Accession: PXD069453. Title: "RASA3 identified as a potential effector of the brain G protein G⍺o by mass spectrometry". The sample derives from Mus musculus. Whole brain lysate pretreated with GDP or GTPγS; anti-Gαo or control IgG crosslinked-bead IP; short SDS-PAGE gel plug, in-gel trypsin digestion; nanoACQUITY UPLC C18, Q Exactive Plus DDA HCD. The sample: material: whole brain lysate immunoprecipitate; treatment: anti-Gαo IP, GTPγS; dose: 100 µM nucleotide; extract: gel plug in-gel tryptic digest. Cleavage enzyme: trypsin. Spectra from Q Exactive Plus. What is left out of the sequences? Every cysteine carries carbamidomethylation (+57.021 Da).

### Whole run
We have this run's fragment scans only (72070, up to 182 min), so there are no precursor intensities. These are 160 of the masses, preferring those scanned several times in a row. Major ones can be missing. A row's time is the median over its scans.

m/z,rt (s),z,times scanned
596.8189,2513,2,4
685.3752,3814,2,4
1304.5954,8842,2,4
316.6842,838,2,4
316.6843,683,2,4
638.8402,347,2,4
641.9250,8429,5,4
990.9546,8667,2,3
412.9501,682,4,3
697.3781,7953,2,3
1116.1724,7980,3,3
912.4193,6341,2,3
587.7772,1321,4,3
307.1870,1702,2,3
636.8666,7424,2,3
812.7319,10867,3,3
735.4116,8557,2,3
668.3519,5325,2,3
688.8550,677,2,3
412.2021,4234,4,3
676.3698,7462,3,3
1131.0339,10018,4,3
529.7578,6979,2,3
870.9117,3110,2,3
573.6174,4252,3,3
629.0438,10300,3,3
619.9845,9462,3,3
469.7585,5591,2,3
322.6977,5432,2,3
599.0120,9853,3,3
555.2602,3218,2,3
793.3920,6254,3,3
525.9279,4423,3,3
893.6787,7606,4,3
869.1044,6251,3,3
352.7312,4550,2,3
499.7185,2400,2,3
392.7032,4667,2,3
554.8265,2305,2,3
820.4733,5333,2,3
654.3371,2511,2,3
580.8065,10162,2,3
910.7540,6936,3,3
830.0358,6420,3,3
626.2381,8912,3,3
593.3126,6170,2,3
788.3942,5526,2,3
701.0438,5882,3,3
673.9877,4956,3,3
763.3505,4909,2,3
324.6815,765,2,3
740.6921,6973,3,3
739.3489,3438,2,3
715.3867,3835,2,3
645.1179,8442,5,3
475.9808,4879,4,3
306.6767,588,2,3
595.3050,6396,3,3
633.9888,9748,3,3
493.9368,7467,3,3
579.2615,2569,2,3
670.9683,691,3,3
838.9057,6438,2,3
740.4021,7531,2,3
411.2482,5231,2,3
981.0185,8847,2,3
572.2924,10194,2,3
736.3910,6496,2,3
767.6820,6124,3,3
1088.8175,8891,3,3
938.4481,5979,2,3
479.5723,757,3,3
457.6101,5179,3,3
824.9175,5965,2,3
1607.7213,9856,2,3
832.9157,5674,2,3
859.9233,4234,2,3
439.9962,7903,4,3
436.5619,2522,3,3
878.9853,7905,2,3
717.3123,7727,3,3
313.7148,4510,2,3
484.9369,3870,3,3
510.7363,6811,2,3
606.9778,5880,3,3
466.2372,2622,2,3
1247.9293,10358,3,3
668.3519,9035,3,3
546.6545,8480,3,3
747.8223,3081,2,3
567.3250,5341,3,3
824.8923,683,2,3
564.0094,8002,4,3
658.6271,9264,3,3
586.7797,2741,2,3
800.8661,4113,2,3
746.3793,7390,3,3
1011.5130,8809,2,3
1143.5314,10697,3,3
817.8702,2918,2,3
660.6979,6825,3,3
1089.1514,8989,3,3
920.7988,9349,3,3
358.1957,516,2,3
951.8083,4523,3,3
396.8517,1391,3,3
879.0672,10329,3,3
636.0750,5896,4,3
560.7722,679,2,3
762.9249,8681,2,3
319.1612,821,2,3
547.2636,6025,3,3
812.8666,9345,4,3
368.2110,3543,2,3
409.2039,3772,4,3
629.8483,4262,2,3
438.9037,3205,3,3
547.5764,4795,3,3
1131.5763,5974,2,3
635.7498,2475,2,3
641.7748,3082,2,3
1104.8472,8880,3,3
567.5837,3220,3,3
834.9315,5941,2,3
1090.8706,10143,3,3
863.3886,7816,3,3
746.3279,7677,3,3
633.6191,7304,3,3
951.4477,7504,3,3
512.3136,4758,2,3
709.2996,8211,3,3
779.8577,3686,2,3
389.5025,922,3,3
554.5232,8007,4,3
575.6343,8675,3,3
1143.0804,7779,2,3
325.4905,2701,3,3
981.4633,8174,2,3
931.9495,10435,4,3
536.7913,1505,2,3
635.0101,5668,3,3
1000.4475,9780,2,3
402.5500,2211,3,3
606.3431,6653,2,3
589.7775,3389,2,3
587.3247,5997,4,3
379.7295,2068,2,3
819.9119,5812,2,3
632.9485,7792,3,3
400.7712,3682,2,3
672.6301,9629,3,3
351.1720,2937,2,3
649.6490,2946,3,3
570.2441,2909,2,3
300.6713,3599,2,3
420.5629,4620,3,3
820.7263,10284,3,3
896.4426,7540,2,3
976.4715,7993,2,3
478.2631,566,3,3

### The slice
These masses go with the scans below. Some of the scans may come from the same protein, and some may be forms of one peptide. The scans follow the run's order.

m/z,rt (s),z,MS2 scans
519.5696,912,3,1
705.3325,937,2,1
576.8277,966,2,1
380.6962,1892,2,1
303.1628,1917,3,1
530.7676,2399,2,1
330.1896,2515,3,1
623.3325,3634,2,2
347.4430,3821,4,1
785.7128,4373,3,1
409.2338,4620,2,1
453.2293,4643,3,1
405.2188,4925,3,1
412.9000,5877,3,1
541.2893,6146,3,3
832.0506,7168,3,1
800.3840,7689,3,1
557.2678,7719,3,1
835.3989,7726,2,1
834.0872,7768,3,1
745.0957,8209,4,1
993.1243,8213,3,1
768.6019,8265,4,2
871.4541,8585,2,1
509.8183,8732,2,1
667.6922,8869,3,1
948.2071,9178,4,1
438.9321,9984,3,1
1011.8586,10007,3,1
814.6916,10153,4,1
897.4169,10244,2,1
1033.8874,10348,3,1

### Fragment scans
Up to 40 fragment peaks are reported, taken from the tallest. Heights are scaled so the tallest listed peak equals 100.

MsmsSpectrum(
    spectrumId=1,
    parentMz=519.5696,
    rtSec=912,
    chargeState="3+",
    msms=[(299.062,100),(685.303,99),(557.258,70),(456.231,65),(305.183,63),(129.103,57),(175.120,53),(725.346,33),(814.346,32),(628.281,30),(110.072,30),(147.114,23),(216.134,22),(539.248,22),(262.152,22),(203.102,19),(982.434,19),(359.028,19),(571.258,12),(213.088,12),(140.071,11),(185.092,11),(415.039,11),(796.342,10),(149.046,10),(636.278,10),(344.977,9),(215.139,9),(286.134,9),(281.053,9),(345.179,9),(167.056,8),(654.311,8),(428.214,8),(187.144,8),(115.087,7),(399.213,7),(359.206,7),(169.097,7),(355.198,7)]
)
Likeliest peptide: ETSKEPAEGGDGSHR
How sure: 99%
Ions assigned: 110.072 Imm-H; 169.097 int(PA); 175.120 y_1; 203.102 a_2; 213.088 b_2-H2O; 216.134 int(SK); 286.134 y_5^2+; 345.179 int(SKE); 355.198 int(KEP); 399.213 y_3; 428.214 b_4-H2O; 456.231 y_4; 557.258 b_5-H2O; 571.258 y_5; 628.281 y_6; 654.311 b_6-H2O; 685.303 y_7; 725.346 b_7-H2O; 796.342 y_8-H2O; 814.346 y_8; 982.434 y_10

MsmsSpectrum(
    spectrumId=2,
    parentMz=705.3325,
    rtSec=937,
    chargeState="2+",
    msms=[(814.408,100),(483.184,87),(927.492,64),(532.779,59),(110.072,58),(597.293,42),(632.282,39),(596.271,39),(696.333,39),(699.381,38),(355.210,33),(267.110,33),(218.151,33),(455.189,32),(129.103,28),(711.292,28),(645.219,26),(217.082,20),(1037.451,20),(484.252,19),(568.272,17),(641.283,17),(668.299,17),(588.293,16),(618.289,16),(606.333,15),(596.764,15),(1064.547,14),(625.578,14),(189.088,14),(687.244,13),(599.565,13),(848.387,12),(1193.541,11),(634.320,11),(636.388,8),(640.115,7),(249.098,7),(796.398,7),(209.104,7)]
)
Likeliest peptide: SEEHIDSKEHAK
How sure: 90%
Ions assigned: 110.072 Imm-H; 129.103 y_1-H2O; 189.088 a_2; 209.104 int(HA); 217.082 b_2; 218.151 y_2; 249.098 int(EH-H2O); 267.110 int(EH); 355.210 y_3; 455.189 a_4; 483.184 b_4; 484.252 y_4; 532.779 y_9^2+; 568.272 a_5; 588.293 y_10-H2O^2+; 596.271 b_5; 596.764 b_10^2+; 597.293 y_10^2+; 632.282 b_11^2+; 696.333 p-H2O^2+; 699.381 y_6; 711.292 b_6; 796.398 y_7-H2O; 814.408 y_7; 927.492 y_8; 1037.451 b_9-H2O; 1064.547 y_9

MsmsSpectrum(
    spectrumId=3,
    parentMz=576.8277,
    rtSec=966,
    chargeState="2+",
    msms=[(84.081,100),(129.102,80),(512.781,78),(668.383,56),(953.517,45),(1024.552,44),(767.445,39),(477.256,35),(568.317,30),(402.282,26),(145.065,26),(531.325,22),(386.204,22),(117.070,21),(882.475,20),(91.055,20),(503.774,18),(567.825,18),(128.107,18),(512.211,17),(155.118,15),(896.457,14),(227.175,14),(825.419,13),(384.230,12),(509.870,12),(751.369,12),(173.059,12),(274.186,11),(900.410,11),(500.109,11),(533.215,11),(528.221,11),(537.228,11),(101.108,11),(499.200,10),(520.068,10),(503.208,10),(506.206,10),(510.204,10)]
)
Likeliest peptide: KAADVHEVRK
How sure: 99%
Ions assigned: 84.081 Imm-K-NH3; 101.108 a_1; 129.102 y_1-H2O; 384.230 y_6^2+; 386.204 b_4; 402.282 y_3; 477.256 y_8^2+; 503.774 b_9^2+; 512.781 y_9^2+; 531.325 y_4; 567.825 p-H2O^2+; 568.317 p-NH3^2+; 668.383 y_5; 751.369 b_7; 767.445 y_6; 882.475 y_7; 953.517 y_8; 1024.552 y_9

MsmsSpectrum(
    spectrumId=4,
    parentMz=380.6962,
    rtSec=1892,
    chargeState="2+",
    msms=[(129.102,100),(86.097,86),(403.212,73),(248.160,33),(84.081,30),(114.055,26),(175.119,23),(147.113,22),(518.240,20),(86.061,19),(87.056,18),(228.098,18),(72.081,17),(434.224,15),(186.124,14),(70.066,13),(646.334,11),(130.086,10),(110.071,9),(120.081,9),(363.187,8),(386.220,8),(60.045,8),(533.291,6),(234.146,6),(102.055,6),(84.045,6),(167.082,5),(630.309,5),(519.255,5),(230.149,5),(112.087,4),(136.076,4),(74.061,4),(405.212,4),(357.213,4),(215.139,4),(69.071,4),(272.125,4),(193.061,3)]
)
Likeliest peptide: [Acetyl]-ANVADTK
How sure: 99%
Ions assigned: 72.081 Imm-V; 74.061 Imm-T; 84.081 Imm-K-NH3; 86.061 a_1; 87.056 Imm-N; 114.055 b_1; 129.102 y_1-H2O; 130.086 y_1-NH3; 147.113 y_1; 228.098 b_2; 230.149 y_2-H2O; 248.160 y_2; 363.187 y_3; 434.224 y_4; 533.291 y_5; 630.309 y_6-NH3

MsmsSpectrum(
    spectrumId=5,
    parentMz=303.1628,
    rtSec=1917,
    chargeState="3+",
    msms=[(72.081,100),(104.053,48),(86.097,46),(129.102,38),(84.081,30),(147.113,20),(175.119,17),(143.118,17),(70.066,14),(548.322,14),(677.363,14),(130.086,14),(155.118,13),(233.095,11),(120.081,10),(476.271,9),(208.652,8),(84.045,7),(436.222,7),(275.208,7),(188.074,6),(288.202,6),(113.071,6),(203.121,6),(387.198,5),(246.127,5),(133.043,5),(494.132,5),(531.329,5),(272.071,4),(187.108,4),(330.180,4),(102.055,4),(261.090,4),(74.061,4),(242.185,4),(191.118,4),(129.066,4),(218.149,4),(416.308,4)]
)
Likeliest peptide: VMECLKK
How sure: 95%
Ions assigned: 72.081 Imm-V; 74.061 y_1^2+; 84.045 Imm-E-H2O; 84.081 Imm-K-NH3; 86.097 Imm-L/I; 102.055 Imm-E; 104.053 Imm-M; 129.102 y_1-H2O; 130.086 y_1-NH3; 133.043 Imm-C(cam); 147.113 y_1; 203.121 a_2; 233.095 int(ME-CO); 242.185 int(LK); 261.090 int(ME); 275.208 y_2; 330.180 y_5-H2O^2+; 548.322 y_4; 677.363 y_5

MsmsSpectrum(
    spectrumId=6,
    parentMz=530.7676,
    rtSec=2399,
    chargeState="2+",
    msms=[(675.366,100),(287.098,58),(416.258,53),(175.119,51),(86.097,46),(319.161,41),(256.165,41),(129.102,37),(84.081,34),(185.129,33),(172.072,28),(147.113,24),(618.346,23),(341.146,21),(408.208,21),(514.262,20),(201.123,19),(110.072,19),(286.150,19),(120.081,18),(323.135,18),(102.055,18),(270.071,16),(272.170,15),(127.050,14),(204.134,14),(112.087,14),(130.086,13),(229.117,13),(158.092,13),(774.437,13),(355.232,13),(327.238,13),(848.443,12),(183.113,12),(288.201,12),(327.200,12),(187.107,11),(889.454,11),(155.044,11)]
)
Likeliest peptide: GNDVGPLSSSK
How sure: 99%
Ions assigned: 84.081 Imm-K-NH3; 86.097 Imm-L/I; 129.102 y_1-H2O; 130.086 y_1-NH3; 147.113 y_1; 155.044 b_2-NH3; 172.072 b_2; 270.071 b_3-NH3; 287.098 b_3; 408.208 y_4; 618.346 y_6; 675.366 y_7; 774.437 y_8; 889.454 y_9

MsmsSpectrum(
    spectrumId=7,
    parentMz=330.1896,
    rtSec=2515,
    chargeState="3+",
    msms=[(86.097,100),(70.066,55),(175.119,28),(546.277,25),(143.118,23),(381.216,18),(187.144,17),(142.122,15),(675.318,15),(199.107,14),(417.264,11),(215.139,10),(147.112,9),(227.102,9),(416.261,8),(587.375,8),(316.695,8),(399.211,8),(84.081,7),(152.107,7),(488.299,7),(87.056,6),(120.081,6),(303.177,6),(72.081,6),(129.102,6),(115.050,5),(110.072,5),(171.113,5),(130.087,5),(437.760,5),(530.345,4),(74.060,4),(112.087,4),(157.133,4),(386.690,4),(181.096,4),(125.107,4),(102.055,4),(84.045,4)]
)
Likeliest peptide: GGLETSLRR
How sure: 95%
Ions assigned: 74.060 Imm-T; 84.045 Imm-E-H2O; 86.097 Imm-L/I; 87.056 a_2; 102.055 Imm-E; 112.087 Imm-R-NH3; 115.050 b_2; 175.119 y_1; 316.695 y_5^2+; 381.216 y_6^2+; 399.211 b_8-NH3^2+; 437.760 y_7^2+

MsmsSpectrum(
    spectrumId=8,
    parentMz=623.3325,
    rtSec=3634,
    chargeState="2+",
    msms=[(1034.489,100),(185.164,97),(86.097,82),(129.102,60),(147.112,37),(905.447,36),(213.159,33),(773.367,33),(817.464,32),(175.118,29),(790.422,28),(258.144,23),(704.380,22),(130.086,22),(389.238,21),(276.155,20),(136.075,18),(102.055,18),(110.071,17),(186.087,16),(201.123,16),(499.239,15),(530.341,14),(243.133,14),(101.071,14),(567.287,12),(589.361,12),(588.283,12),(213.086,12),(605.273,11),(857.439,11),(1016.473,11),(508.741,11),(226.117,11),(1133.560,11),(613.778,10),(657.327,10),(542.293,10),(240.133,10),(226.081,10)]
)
Likeliest peptide: ANDKLDTVLEK
How sure: 90%
Ions assigned: 86.097 Imm-L/I; 102.055 Imm-E; 129.102 y_1-H2O; 130.086 y_1-NH3; 147.112 y_1; 186.087 b_2; 258.144 y_2-H2O; 276.155 y_2; 389.238 y_3; 542.293 b_5; 704.380 y_6; 817.464 y_7; 857.439 b_8
Another precursor seems to contribute: LVEDMENKIR (2+, m/z 623.83): 175.118 y_1; 213.159 b_2; 530.341 y_4; 790.422 y_6; 905.447 y_7; 1034.489 y_8; 1133.560 y_9

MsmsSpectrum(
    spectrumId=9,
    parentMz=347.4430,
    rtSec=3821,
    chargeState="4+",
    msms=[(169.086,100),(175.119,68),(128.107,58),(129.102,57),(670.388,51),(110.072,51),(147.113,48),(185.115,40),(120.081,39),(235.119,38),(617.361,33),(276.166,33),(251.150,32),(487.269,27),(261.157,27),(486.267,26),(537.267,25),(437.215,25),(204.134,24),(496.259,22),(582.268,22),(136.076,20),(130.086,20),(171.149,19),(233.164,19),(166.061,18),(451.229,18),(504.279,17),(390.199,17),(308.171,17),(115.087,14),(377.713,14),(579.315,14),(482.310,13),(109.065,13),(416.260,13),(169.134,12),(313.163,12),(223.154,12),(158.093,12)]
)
Likeliest peptide: LHGEVPHIEVTR
How sure: 99%
Ions assigned: 110.072 Imm-H; 158.093 y_1-NH3; 175.119 y_1; 223.154 a_2; 251.150 b_2; 276.166 y_2; 308.171 b_3; 377.713 y_6^2+; 437.215 b_4; 486.267 y_4-H2O; 504.279 y_4; 617.361 y_5

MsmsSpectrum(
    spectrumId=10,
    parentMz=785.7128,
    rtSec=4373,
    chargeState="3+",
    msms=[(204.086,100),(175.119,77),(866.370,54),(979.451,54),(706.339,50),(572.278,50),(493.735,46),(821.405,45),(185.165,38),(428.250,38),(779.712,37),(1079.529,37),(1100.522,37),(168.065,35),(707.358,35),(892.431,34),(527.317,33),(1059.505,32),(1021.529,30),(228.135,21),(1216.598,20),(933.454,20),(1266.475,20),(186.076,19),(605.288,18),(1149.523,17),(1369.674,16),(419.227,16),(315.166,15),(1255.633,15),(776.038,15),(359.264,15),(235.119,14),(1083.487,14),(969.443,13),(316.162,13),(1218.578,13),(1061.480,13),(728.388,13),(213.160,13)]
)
Likeliest peptide: RGVSGDREENSFSLNSSISSAR
How sure: 90%
Ions assigned: 175.119 y_1; 315.166 int(SLN); 316.162 y_3-NH3; 493.735 b_9^2+; 572.278 b_6; 707.358 y_7; 728.388 b_7; 779.712 p-H2O^3+; 821.405 y_8; 892.431 y_16^2+; 969.443 b_9-NH3; 1021.529 y_10; 1083.487 b_10-NH3; 1100.522 b_10; 1255.633 y_12; 1369.674 y_13

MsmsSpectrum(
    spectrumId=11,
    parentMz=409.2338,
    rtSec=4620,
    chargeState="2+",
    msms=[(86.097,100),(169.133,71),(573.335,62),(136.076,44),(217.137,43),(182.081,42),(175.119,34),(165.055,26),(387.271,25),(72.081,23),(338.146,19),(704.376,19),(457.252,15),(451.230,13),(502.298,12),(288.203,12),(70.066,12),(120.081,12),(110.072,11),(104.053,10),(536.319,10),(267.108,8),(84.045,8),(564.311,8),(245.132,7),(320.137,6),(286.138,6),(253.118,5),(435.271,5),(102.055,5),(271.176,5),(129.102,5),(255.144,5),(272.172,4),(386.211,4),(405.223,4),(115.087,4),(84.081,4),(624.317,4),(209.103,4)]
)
Likeliest peptide: LMADVLR
How sure: 99%
Ions assigned: 72.081 Imm-V; 86.097 Imm-L/I; 104.053 Imm-M; 175.119 y_1; 217.137 a_2; 245.132 b_2; 271.176 y_2-NH3; 286.138 int(ADV); 288.203 y_2; 387.271 y_3; 502.298 y_4; 573.335 y_5; 704.376 y_6

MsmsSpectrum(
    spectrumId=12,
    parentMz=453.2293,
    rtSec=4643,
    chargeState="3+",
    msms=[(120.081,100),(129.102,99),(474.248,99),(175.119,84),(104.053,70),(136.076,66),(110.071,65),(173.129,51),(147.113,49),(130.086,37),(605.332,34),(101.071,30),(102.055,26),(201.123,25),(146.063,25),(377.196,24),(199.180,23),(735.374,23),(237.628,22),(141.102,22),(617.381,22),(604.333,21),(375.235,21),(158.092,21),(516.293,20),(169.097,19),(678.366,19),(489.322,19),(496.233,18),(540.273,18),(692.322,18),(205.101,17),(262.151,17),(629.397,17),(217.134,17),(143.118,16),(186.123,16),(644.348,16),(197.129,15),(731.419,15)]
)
Likeliest peptide: SIQHSISMPAMR
How sure: 90%
Ions assigned: 101.071 Imm-Q; 104.053 Imm-M; 110.071 Imm-H; 158.092 y_1-NH3; 173.129 a_2; 175.119 y_1; 201.123 b_2; 237.628 y_4^2+; 377.196 y_3; 474.248 y_4; 692.322 y_6; 735.374 b_7-H2O

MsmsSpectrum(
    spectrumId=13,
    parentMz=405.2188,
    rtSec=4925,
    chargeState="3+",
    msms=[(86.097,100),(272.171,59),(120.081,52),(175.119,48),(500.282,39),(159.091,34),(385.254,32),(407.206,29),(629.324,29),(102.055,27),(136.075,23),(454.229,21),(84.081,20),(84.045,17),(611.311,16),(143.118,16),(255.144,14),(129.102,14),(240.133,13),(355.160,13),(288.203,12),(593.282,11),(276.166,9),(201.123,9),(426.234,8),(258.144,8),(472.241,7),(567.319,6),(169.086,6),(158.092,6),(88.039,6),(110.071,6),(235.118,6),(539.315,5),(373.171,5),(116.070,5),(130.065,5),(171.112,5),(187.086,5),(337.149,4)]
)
Likeliest peptide: EKDVLEDIPR
How sure: 99%
Ions assigned: 84.045 Imm-E-H2O; 84.081 Imm-K-NH3; 86.097 Imm-L/I; 88.039 Imm-D; 102.055 a_1; 158.092 y_1-NH3; 175.119 y_1; 240.133 b_2-H2O; 255.144 y_2-NH3; 258.144 b_2; 272.171 y_2; 355.160 b_3-H2O; 373.171 b_3; 385.254 y_3; 454.229 b_4-H2O; 472.241 b_4; 500.282 y_4; 611.311 y_5-H2O; 629.324 y_5

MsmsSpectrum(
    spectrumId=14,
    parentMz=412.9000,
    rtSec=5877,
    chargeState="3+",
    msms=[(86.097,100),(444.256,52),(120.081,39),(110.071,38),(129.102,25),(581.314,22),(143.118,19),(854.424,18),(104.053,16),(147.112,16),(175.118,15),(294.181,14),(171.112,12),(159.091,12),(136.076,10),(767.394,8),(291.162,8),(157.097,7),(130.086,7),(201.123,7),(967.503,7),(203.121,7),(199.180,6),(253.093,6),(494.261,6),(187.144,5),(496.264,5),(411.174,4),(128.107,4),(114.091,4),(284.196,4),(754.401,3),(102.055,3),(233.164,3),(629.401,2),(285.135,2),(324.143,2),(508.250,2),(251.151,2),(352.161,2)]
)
Likeliest peptide: VGILSWHPTAR
How sure: 99%
Ions assigned: 86.097 Imm-L/I; 110.071 Imm-H; 129.102 a_2; 143.118 int(GI-CO); 157.097 b_2; 159.091 Imm-W; 171.112 int(GI); 175.118 y_1; 201.123 int(LS); 284.196 int(GIL); 291.162 y_5^2+; 324.143 int(WH); 411.174 int(SWH); 444.256 y_4; 581.314 y_5; 767.394 y_6; 854.424 y_7; 967.503 y_8

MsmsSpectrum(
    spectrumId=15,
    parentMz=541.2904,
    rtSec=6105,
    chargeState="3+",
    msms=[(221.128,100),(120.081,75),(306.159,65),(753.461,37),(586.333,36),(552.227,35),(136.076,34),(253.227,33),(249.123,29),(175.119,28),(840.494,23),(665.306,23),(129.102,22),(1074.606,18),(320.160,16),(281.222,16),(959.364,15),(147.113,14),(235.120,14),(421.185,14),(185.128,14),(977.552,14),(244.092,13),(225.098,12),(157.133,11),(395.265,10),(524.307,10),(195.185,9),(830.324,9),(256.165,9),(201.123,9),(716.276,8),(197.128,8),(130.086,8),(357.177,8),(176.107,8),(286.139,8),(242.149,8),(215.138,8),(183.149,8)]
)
Likeliest peptide: TFAMPPHSPSLIAPR
How sure: 99%
Ions assigned: 120.081 Imm-F; 157.133 int(IA-CO); 175.119 y_1; 185.128 int(IA); 201.123 int(SL); 221.128 a_2; 225.098 int(HS); 235.120 int(PH); 249.123 b_2; 320.160 b_3; 395.265 int(LIAP); 586.333 y_11^2+; 753.461 y_7; 840.494 y_8; 977.552 y_9; 1074.606 y_10

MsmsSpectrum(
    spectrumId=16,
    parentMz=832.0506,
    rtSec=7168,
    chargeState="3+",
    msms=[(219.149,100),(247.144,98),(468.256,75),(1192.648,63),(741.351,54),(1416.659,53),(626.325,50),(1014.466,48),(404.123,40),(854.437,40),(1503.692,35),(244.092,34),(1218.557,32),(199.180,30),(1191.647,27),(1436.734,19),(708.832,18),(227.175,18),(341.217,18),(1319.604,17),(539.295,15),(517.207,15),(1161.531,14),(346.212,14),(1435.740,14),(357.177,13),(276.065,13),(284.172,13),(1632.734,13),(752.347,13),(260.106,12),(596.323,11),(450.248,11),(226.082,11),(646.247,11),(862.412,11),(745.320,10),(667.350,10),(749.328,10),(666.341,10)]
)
Likeliest peptide: VFVCDQLESPTGFCLDSAPSHK
How sure: 99%
Ions assigned: 219.149 a_2; 244.092 int(DQ); 247.144 b_2; 260.106 int(VC); 276.065 int(CD); 284.172 y_2; 346.212 b_3; 357.177 int(DQL); 404.123 int(CDQ); 450.248 y_4-H2O; 468.256 y_4; 517.207 int(CDQL); 539.295 y_5; 626.325 y_6; 708.832 y_13^2+; 741.351 y_7; 749.328 b_6; 752.347 y_14^2+; 854.437 y_8; 862.412 b_7; 1014.466 y_9; 1161.531 y_10; 1218.557 y_11; 1319.604 y_12; 1416.659 y_13; 1503.692 y_14; 1632.734 y_15

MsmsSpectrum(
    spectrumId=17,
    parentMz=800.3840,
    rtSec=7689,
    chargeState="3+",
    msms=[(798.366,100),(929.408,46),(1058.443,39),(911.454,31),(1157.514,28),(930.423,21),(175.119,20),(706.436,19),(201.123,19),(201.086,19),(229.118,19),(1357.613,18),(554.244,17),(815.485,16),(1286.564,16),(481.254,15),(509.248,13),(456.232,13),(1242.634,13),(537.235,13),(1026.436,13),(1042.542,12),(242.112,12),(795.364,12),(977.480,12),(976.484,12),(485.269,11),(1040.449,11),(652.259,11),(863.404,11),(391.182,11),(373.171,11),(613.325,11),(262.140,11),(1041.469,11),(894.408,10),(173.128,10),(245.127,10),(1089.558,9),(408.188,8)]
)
Likeliest peptide: NKLEGAGSATIAEVEMPFYEDK
How sure: 99%
Ions assigned: 201.086 int(AE); 201.123 int(EV-CO); 229.118 int(EV); 245.127 int(PF); 262.140 y_2; 373.171 y_3-H2O; 391.182 y_3; 408.188 int(PFY); 456.232 b_10-H2O^2+; 485.269 b_4; 537.235 int(PFYE); 554.244 y_4; 613.325 b_6; 652.259 int(PFYED); 798.366 y_6; 911.454 b_10-H2O; 929.408 y_7; 1040.449 y_8-H2O; 1042.542 b_11; 1058.443 y_8; 1157.514 y_9; 1242.634 b_13; 1286.564 y_10; 1357.613 y_11

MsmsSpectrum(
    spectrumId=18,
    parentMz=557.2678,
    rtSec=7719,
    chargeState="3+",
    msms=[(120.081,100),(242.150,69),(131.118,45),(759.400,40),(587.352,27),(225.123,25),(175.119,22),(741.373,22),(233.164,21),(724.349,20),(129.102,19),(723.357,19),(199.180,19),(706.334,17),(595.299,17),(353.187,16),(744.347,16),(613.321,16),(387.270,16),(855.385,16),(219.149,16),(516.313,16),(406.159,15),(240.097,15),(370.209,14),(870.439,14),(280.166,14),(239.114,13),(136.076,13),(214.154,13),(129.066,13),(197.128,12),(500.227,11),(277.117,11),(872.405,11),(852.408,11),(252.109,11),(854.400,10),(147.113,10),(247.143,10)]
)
Likeliest peptide: VFEEFMQGDAEVLR
How sure: 90%
Ions assigned: 120.081 Imm-F; 175.119 y_1; 219.149 a_2; 247.143 b_2; 387.270 y_3; 406.159 int(FEE); 516.313 y_4; 587.352 y_5; 759.400 y_7; 870.439 y_8-NH3

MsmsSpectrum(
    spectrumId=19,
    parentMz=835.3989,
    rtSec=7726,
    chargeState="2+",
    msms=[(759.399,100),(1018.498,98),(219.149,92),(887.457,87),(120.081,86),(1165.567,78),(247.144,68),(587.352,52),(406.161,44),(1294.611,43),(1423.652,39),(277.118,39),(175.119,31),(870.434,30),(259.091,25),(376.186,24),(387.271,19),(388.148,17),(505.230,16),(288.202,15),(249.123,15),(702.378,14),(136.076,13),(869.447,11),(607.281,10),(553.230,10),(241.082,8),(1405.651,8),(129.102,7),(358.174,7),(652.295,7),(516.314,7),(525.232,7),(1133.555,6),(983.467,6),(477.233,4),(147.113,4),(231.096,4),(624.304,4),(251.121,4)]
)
The same neutral mass as scan 18, in a different charge state and at about the same time. The peaks in common include scan 18's b_2, y_1, y_3, y_4, y_5 and y_7.
Likeliest peptide: VFEEFMQGDAEVLR
How sure: 99%
Ions assigned: 120.081 Imm-F; 175.119 y_1; 219.149 a_2; 231.096 int(EE-CO); 241.082 int(EE-H2O); 247.144 b_2; 249.123 int(FE-CO); 259.091 int(EE); 277.118 int(FE); 288.202 y_2; 358.174 b_3-H2O; 376.186 b_3; 387.271 y_3; 388.148 int(FEE-H2O); 406.161 int(FEE); 477.233 a_4; 505.230 b_4; 516.314 y_4; 553.230 int(FEEF); 587.352 y_5; 624.304 a_5; 652.295 b_5; 702.378 y_6; 759.399 y_7; 869.447 y_8-H2O; 870.434 y_8-NH3; 887.457 y_8; 1018.498 y_9; 1165.567 y_10; 1294.611 y_11; 1405.651 y_12-H2O; 1423.652 y_12

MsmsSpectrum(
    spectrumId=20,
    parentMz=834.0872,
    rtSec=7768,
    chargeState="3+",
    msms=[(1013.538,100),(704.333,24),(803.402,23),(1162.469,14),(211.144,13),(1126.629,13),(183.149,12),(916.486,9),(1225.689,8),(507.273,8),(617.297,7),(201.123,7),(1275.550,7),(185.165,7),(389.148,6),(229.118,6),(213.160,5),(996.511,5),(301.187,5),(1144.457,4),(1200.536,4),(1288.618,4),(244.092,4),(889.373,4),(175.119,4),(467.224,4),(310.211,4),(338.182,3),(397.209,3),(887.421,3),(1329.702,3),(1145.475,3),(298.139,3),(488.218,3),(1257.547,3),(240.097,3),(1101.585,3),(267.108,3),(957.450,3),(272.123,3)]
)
Likeliest peptide: VECVGSEGASEGIVLPLVSSNSGPR
How sure: 99%
Ions assigned: 175.119 y_1; 183.149 int(LP-CO); 185.165 int(IV-CO); 201.123 a_2; 211.144 int(LP); 213.160 int(IV); 229.118 b_2; 310.211 int(VLP); 389.148 b_3; 488.218 b_4; 507.273 y_10^2+; 617.297 y_6; 704.333 y_7; 803.402 y_8; 889.373 b_9; 916.486 y_9; 996.511 y_10-NH3; 1013.538 y_10; 1126.629 y_11; 1144.457 b_12-H2O; 1162.469 b_12; 1225.689 y_12; 1257.547 b_13-H2O; 1275.550 b_13

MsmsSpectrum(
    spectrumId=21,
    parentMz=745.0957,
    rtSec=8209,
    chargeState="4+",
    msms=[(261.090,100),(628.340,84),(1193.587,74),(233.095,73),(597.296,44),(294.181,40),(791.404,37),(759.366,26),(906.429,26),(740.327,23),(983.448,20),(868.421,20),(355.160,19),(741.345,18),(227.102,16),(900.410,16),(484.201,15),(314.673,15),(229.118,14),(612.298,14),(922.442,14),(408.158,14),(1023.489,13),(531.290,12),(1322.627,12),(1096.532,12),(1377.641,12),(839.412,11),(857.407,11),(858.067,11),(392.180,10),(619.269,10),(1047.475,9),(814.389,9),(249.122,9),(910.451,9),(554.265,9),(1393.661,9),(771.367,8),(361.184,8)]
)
Likeliest peptide: MEFPEQEKFPSSFAEPLDKGEMEFK
How sure: 99%
Ions assigned: 227.102 int(PE); 229.118 int(LD); 233.095 a_2; 261.090 b_2; 294.181 y_2; 355.160 int(PEQ); 408.158 b_3; 484.201 int(PEQE); 554.265 y_4; 597.296 y_10^2+; 612.298 int(PEQEK); 619.269 int(PSSFAE); 740.327 y_6; 759.366 int(PEQEKF); 814.389 y_14^2+; 857.407 y_22^3+; 868.421 y_7; 906.429 y_16^2+; 983.448 y_8; 1096.532 y_9; 1193.587 y_10; 1322.627 y_11; 1393.661 y_12

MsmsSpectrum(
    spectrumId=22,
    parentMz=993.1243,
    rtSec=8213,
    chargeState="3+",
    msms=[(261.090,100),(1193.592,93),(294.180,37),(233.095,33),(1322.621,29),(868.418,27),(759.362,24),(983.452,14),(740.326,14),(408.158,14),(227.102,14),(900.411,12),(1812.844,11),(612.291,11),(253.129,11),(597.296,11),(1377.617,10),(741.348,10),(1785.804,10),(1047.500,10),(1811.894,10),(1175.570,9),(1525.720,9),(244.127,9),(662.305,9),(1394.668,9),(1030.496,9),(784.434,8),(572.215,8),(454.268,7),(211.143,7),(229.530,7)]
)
The same neutral mass as scan 21, in a different charge state and at about the same time. The peaks in common include that scan's b_3, y_2, y_6, y_7, y_8, y_10, y_10^2+ and y_11.
Likeliest peptide: MEFPEQEKFPSSFAEPLDKGEMEFK
How sure: 90%
Ions assigned: 211.143 int(PL); 227.102 int(PE); 233.095 a_2; 244.127 int(DK); 261.090 b_2; 294.180 y_2; 408.158 b_3; 454.268 int(PLDK); 597.296 y_10^2+; 740.326 y_6; 759.362 int(PEQEKF); 868.418 y_7; 983.452 y_8; 1175.570 y_10-H2O; 1193.592 y_10; 1322.621 y_11

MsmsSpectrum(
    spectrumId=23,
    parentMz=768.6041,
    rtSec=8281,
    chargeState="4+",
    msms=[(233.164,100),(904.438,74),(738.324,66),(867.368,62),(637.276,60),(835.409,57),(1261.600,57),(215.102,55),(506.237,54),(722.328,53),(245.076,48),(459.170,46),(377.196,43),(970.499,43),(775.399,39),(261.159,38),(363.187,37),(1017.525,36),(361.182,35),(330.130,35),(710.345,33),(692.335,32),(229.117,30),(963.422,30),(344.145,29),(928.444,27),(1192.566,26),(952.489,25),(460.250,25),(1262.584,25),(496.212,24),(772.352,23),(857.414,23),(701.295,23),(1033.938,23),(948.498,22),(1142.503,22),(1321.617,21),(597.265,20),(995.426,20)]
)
Likeliest peptide: unidentified

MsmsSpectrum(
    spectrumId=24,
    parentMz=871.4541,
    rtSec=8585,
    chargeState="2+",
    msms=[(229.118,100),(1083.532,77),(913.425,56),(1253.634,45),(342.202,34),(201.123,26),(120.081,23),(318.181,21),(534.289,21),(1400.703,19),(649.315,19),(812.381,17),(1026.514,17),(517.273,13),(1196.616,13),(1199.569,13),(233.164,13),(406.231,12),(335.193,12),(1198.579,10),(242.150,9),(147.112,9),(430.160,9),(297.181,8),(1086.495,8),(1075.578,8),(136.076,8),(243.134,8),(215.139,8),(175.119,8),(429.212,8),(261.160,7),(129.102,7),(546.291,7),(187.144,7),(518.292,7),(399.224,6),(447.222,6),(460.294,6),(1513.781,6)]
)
Likeliest peptide: VELFGLGITYDQASTK
How sure: 99%
Ions assigned: 120.081 Imm-F; 129.102 y_1-H2O; 136.076 Imm-Y; 147.112 y_1; 187.144 int(IT-CO); 201.123 a_2; 215.139 int(IT); 229.118 b_2; 233.164 int(LF-CO); 243.134 int(EL); 261.160 int(LF); 318.181 int(LFG); 335.193 y_3; 342.202 b_3; 406.231 y_4; 447.222 int(ELFG); 534.289 y_5; 546.291 b_5; 649.315 y_6; 812.381 y_7; 913.425 y_8; 1026.514 y_9; 1075.578 b_10-H2O; 1083.532 y_10; 1196.616 y_11; 1253.634 y_12; 1400.703 y_13; 1513.781 y_14

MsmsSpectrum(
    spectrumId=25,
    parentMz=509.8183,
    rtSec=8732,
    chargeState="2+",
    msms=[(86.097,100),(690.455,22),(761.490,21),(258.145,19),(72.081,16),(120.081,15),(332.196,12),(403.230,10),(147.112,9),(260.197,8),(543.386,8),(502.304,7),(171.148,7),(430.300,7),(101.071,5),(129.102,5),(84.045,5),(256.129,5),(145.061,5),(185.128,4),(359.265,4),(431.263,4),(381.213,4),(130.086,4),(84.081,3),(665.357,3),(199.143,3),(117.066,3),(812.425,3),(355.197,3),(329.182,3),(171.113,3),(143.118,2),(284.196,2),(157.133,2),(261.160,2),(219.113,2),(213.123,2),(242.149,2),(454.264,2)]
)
Likeliest peptide: SGLAFLAVIK
How sure: 99%
Ions assigned: 72.081 Imm-V; 84.081 Imm-K-NH3; 86.097 Imm-L/I; 117.066 a_2; 120.081 Imm-F; 129.102 y_1-H2O; 130.086 y_1-NH3; 143.118 int(GL-CO); 145.061 b_2; 147.112 y_1; 157.133 int(LA-CO); 171.113 int(GL); 185.128 int(LA); 219.113 int(AF); 242.149 int(GLA); 258.145 b_3; 260.197 y_2; 261.160 int(FL); 284.196 int(LAV); 329.182 b_4; 332.196 int(LAF); 359.265 y_3; 403.230 int(AFLA); 430.300 y_4; 431.263 int(FLAV); 543.386 y_5; 690.455 y_6; 761.490 y_7

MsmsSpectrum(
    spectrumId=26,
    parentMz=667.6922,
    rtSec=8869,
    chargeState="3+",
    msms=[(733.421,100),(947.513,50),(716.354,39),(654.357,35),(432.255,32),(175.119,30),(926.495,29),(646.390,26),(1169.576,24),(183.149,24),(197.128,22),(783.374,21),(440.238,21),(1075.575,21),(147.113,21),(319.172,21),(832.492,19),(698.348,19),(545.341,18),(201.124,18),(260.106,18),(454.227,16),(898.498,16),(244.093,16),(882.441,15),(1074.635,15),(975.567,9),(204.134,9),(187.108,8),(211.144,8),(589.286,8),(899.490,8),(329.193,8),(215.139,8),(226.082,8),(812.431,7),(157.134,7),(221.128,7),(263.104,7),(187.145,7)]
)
Likeliest peptide: FPRPMSPLQDVSTIIGSR
How sure: 99%
Ions assigned: 175.119 y_1; 183.149 int(PL-CO); 187.108 int(VS); 187.145 int(TI-CO); 197.128 int(TI-H2O); 211.144 int(PL); 215.139 int(TI); 244.093 int(QD); 319.172 y_3; 432.255 y_4; 454.227 int(PLQD); 545.341 y_5; 646.390 y_6; 698.348 b_6-H2O; 716.354 b_6; 733.421 y_7; 832.492 y_8; 898.498 a_8; 926.495 b_8; 947.513 y_9; 1075.575 y_10; 1169.576 b_10

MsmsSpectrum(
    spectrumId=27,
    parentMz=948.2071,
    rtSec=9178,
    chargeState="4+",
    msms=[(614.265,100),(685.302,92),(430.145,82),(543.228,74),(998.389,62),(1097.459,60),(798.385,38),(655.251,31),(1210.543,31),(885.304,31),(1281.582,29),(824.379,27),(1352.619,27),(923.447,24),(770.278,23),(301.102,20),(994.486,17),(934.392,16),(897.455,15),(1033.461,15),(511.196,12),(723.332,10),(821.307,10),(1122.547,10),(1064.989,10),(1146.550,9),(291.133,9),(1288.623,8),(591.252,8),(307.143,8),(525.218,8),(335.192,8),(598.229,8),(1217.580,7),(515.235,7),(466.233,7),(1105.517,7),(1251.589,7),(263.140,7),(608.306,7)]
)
Likeliest peptide: EDQKGQEHTIDELKQDSFPISLEQAVTDAAMTSK
How sure: 90%
Ions assigned: 335.192 y_3; 466.233 y_4; 608.306 y_6; 723.332 y_7; 824.379 y_8; 923.447 y_9; 934.392 b_8-H2O; 994.486 y_10; 1064.989 b_18^2+; 1105.517 y_11-NH3; 1122.547 y_11; 1251.589 y_12; 1281.582 b_11

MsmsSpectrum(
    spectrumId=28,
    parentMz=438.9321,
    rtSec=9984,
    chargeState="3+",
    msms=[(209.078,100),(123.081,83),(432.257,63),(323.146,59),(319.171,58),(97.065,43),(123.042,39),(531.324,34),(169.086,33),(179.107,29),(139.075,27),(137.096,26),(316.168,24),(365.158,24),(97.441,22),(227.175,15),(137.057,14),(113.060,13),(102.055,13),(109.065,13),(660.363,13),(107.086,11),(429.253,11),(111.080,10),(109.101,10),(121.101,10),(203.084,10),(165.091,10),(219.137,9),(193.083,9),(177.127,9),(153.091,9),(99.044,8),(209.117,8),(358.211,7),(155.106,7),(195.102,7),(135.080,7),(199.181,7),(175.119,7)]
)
Likeliest peptide: ILMALLEVLSGR
How sure: 99%
Ions assigned: 102.055 Imm-E; 175.119 y_1; 199.181 a_2; 227.175 b_2; 316.168 int(LMA); 319.171 y_3; 358.211 b_3; 429.253 b_4; 432.257 y_4; 531.324 y_5; 660.363 y_6

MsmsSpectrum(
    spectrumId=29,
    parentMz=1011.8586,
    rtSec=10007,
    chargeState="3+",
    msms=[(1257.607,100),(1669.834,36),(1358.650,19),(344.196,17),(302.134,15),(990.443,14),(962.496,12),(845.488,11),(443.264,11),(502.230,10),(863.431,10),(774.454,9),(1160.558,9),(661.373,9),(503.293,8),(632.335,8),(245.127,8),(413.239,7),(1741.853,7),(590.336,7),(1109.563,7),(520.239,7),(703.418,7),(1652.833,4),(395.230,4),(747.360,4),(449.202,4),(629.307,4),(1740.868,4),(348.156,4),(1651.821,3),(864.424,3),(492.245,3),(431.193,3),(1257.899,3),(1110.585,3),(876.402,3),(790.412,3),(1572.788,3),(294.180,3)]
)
Likeliest peptide: TAEFAPFVVFIAAPTITPGLNEDESLQR
How sure: 99%
Ions assigned: 245.127 int(PF); 302.134 b_3; 344.196 int(PFV); 348.156 int(AEF); 413.239 int(PTIT); 431.193 b_4-H2O; 443.264 int(PFVV); 449.202 b_4; 492.245 a_5; 502.230 b_5-H2O; 503.293 y_4; 520.239 b_5; 590.336 int(PFVVF); 629.307 y_11^2+; 632.335 y_5; 703.418 int(PFVVFI); 747.360 y_6; 863.431 b_8; 876.402 y_7; 962.496 b_9; 990.443 y_8; 1109.563 b_10; 1160.558 y_10; 1257.607 y_11; 1358.650 y_12; 1572.788 y_14; 1651.821 y_15-H2O; 1652.833 y_15-H2O isotope; 1669.834 y_15; 1740.868 y_16

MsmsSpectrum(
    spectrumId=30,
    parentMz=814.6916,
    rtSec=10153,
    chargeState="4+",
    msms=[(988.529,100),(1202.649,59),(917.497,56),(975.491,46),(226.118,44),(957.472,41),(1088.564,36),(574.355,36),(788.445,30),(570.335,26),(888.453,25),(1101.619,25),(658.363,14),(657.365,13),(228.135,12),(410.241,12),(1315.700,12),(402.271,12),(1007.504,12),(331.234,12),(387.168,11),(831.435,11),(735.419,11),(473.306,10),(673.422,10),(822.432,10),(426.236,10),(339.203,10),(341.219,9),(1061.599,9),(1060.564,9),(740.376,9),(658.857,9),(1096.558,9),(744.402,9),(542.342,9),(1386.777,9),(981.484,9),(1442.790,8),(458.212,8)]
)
Likeliest peptide: RLSNVSSSGSINLLESPQLATLAEDVTAALAK
How sure: 99%
Ions assigned: 226.118 int(PQ); 228.135 int(IN); 331.234 y_3; 339.203 int(PQL); 341.219 int(INL); 402.271 y_4; 410.241 int(PQLA); 426.236 int(SPQL); 473.306 y_5; 542.342 a_5; 570.335 b_5; 574.355 y_6; 657.365 b_6; 658.363 b_13^2+; 673.422 y_7; 744.402 b_7; 788.445 y_8; 831.435 b_8; 888.453 b_9; 917.497 y_9; 957.472 b_10-H2O; 975.491 b_10; 988.529 y_10; 1088.564 b_11; 1101.619 y_11; 1202.649 y_12; 1315.700 b_13; 1386.777 y_14

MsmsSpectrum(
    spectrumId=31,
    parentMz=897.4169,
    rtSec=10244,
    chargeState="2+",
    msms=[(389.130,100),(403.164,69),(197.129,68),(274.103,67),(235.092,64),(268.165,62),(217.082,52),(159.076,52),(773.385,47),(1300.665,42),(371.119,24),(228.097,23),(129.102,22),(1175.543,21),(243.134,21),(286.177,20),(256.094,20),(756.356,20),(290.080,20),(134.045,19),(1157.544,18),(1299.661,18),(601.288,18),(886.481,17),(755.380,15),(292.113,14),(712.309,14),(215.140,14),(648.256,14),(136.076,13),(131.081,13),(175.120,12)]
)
Likeliest peptide: ITALENMLCELVDGTD
How sure: 99%
Ions assigned: 131.081 int(GT-CO); 134.045 y_1; 159.076 int(GT); 197.129 b_2-H2O; 215.140 b_2; 217.082 y_2-H2O; 235.092 y_2; 243.134 int(LE); 268.165 b_3-H2O; 274.103 y_3-H2O; 286.177 b_3; 290.080 int(CE); 292.113 y_3; 389.130 y_4-H2O; 403.164 int(LCE); 601.288 y_6-H2O; 755.380 b_7-H2O; 756.356 b_7-NH3; 773.385 b_7; 1175.543 b_10

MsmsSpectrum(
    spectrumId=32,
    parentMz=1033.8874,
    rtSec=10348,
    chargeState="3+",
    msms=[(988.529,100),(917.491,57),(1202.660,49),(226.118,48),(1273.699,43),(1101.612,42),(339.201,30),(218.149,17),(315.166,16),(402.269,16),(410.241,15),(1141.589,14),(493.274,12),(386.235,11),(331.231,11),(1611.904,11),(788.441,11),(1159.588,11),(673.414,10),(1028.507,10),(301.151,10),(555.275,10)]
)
Against scan 30, the neutral mass is about 156.10 Da lighter. Recurring here: scan 30's y_3, y_4, y_7, y_8, y_9, y_10, y_11 and y_12. Shifted by that mass: that scan's b_13 to 1159.588 (b_12 here).
Likeliest peptide: LSNVSSSGSINLLESPQLATLAEDVTAALAK
How sure: 90%
Ions assigned: 218.149 y_2; 226.118 int(PQ); 301.151 int(SNV); 315.166 b_3; 331.231 y_3; 339.201 int(PQL); 402.269 y_4; 410.241 int(PQLA); 673.414 y_7; 788.441 y_8; 917.491 y_9; 988.529 y_10; 1028.507 b_11-H2O; 1101.612 y_11; 1141.589 b_12-H2O; 1159.588 b_12; 1202.660 y_12; 1273.699 y_13; 1611.904 y_16

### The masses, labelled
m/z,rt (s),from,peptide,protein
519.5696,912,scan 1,ETSKEPAEGGDGSHR,Vat1l
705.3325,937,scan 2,SEEHIDSKEHAK,Map2
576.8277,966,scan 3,KAADVHEVRK,Pkm
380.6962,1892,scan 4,[Acetyl]-ANVADTK,Dnaja2
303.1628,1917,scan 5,VMECLKK,Vps35
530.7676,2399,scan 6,GNDVGPLSSSK,Asap1
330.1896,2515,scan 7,GGLETSLRR,Icam5 (or a close relative)
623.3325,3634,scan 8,ANDKLDTVLEK,Map2
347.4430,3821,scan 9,LHGEVPHIEVTR,Relch
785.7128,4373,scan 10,RGVSGDREENSFSLNSSISSAR,Map2
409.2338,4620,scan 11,LMADVLR,Itpka
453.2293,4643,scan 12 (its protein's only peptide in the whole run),SIQHSISMPAMR,Tpd52 (or a close relative) (rests on one peptide)
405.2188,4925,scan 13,EKDVLEDIPR,Map2
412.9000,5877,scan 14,VGILSWHPTAR,Coro6
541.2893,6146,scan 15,TFAMPPHSPSLIAPR,Icam5
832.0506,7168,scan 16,VFVCDQLESPTGFCLDSAPSHK,Clmn
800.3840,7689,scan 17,NKLEGAGSATIAEVEMPFYEDK,Map2
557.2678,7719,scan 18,VFEEFMQGDAEVLR,Itpka
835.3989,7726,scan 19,VFEEFMQGDAEVLR,Itpka
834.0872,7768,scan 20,VECVGSEGASEGIVLPLVSSNSGPR,Icam5
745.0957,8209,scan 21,MEFPEQEKFPSSFAEPLDKGEMEFK,Map2
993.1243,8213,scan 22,MEFPEQEKFPSSFAEPLDKGEMEFK,Map2
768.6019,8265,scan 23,unassigned,-
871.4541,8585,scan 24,VELFGLGITYDQASTK,Map2
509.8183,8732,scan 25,SGLAFLAVIK,Clmn
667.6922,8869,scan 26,FPRPMSPLQDVSTIIGSR,Relch
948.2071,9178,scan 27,EDQKGQEHTIDELKQDSFPISLEQAVTDAAMTSK,Map2
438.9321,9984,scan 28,ILMALLEVLSGR,Clmn
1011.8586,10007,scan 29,TAEFAPFVVFIAAPTITPGLNEDESLQR,Cask
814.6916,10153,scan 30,RLSNVSSSGSINLLESPQLATLAEDVTAALAK,Map2
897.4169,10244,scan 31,ITALENMLCELVDGTD,Coro6
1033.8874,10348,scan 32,LSNVSSSGSINLLESPQLATLAEDVTAALAK,Map2

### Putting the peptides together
- Scans 2, 8, 10, 13, 17, 21, 22, 24, 27, 30 and 32: 10 peptides of Microtubule-associated protein 2 (Map2, P20357). These scans cover residues 159-183, 292-301, 480-513, 543-564, 958-980, 989-1004, 1557-1578 and 1794-1825 of its 1828 residues.
- Scans 7, 15 and 20: 3 peptides of Intercellular adhesion molecule 5 (Icam5, Q60625). These scans cover residues 65-73, 223-237 and 605-629 of its 917 residues. 1 of the peptides could also come from a close relative.
- Scans 9 and 26: 2 peptides of RAB11-binding protein RELCH (Relch, Q148V7). These scans cover residues 775-804 of its 1216 residues.
- Scans 11, 18 and 19: 2 peptides of Inositol-trisphosphate 3-kinase A (Itpka, Q8R071). These scans cover residues 220-226 and 356-369 of its 459 residues.
- Scans 14 and 31: 2 peptides of Coronin-6 (Coro6, Q920M5). These scans cover residues 134-144 and 456-471 of its 471 residues.
- Scans 16, 25 and 28: 3 peptides of Calmin (Clmn, Q8C5W0). These scans cover residues 67-78, 217-226 and 350-371 of its 1052 residues.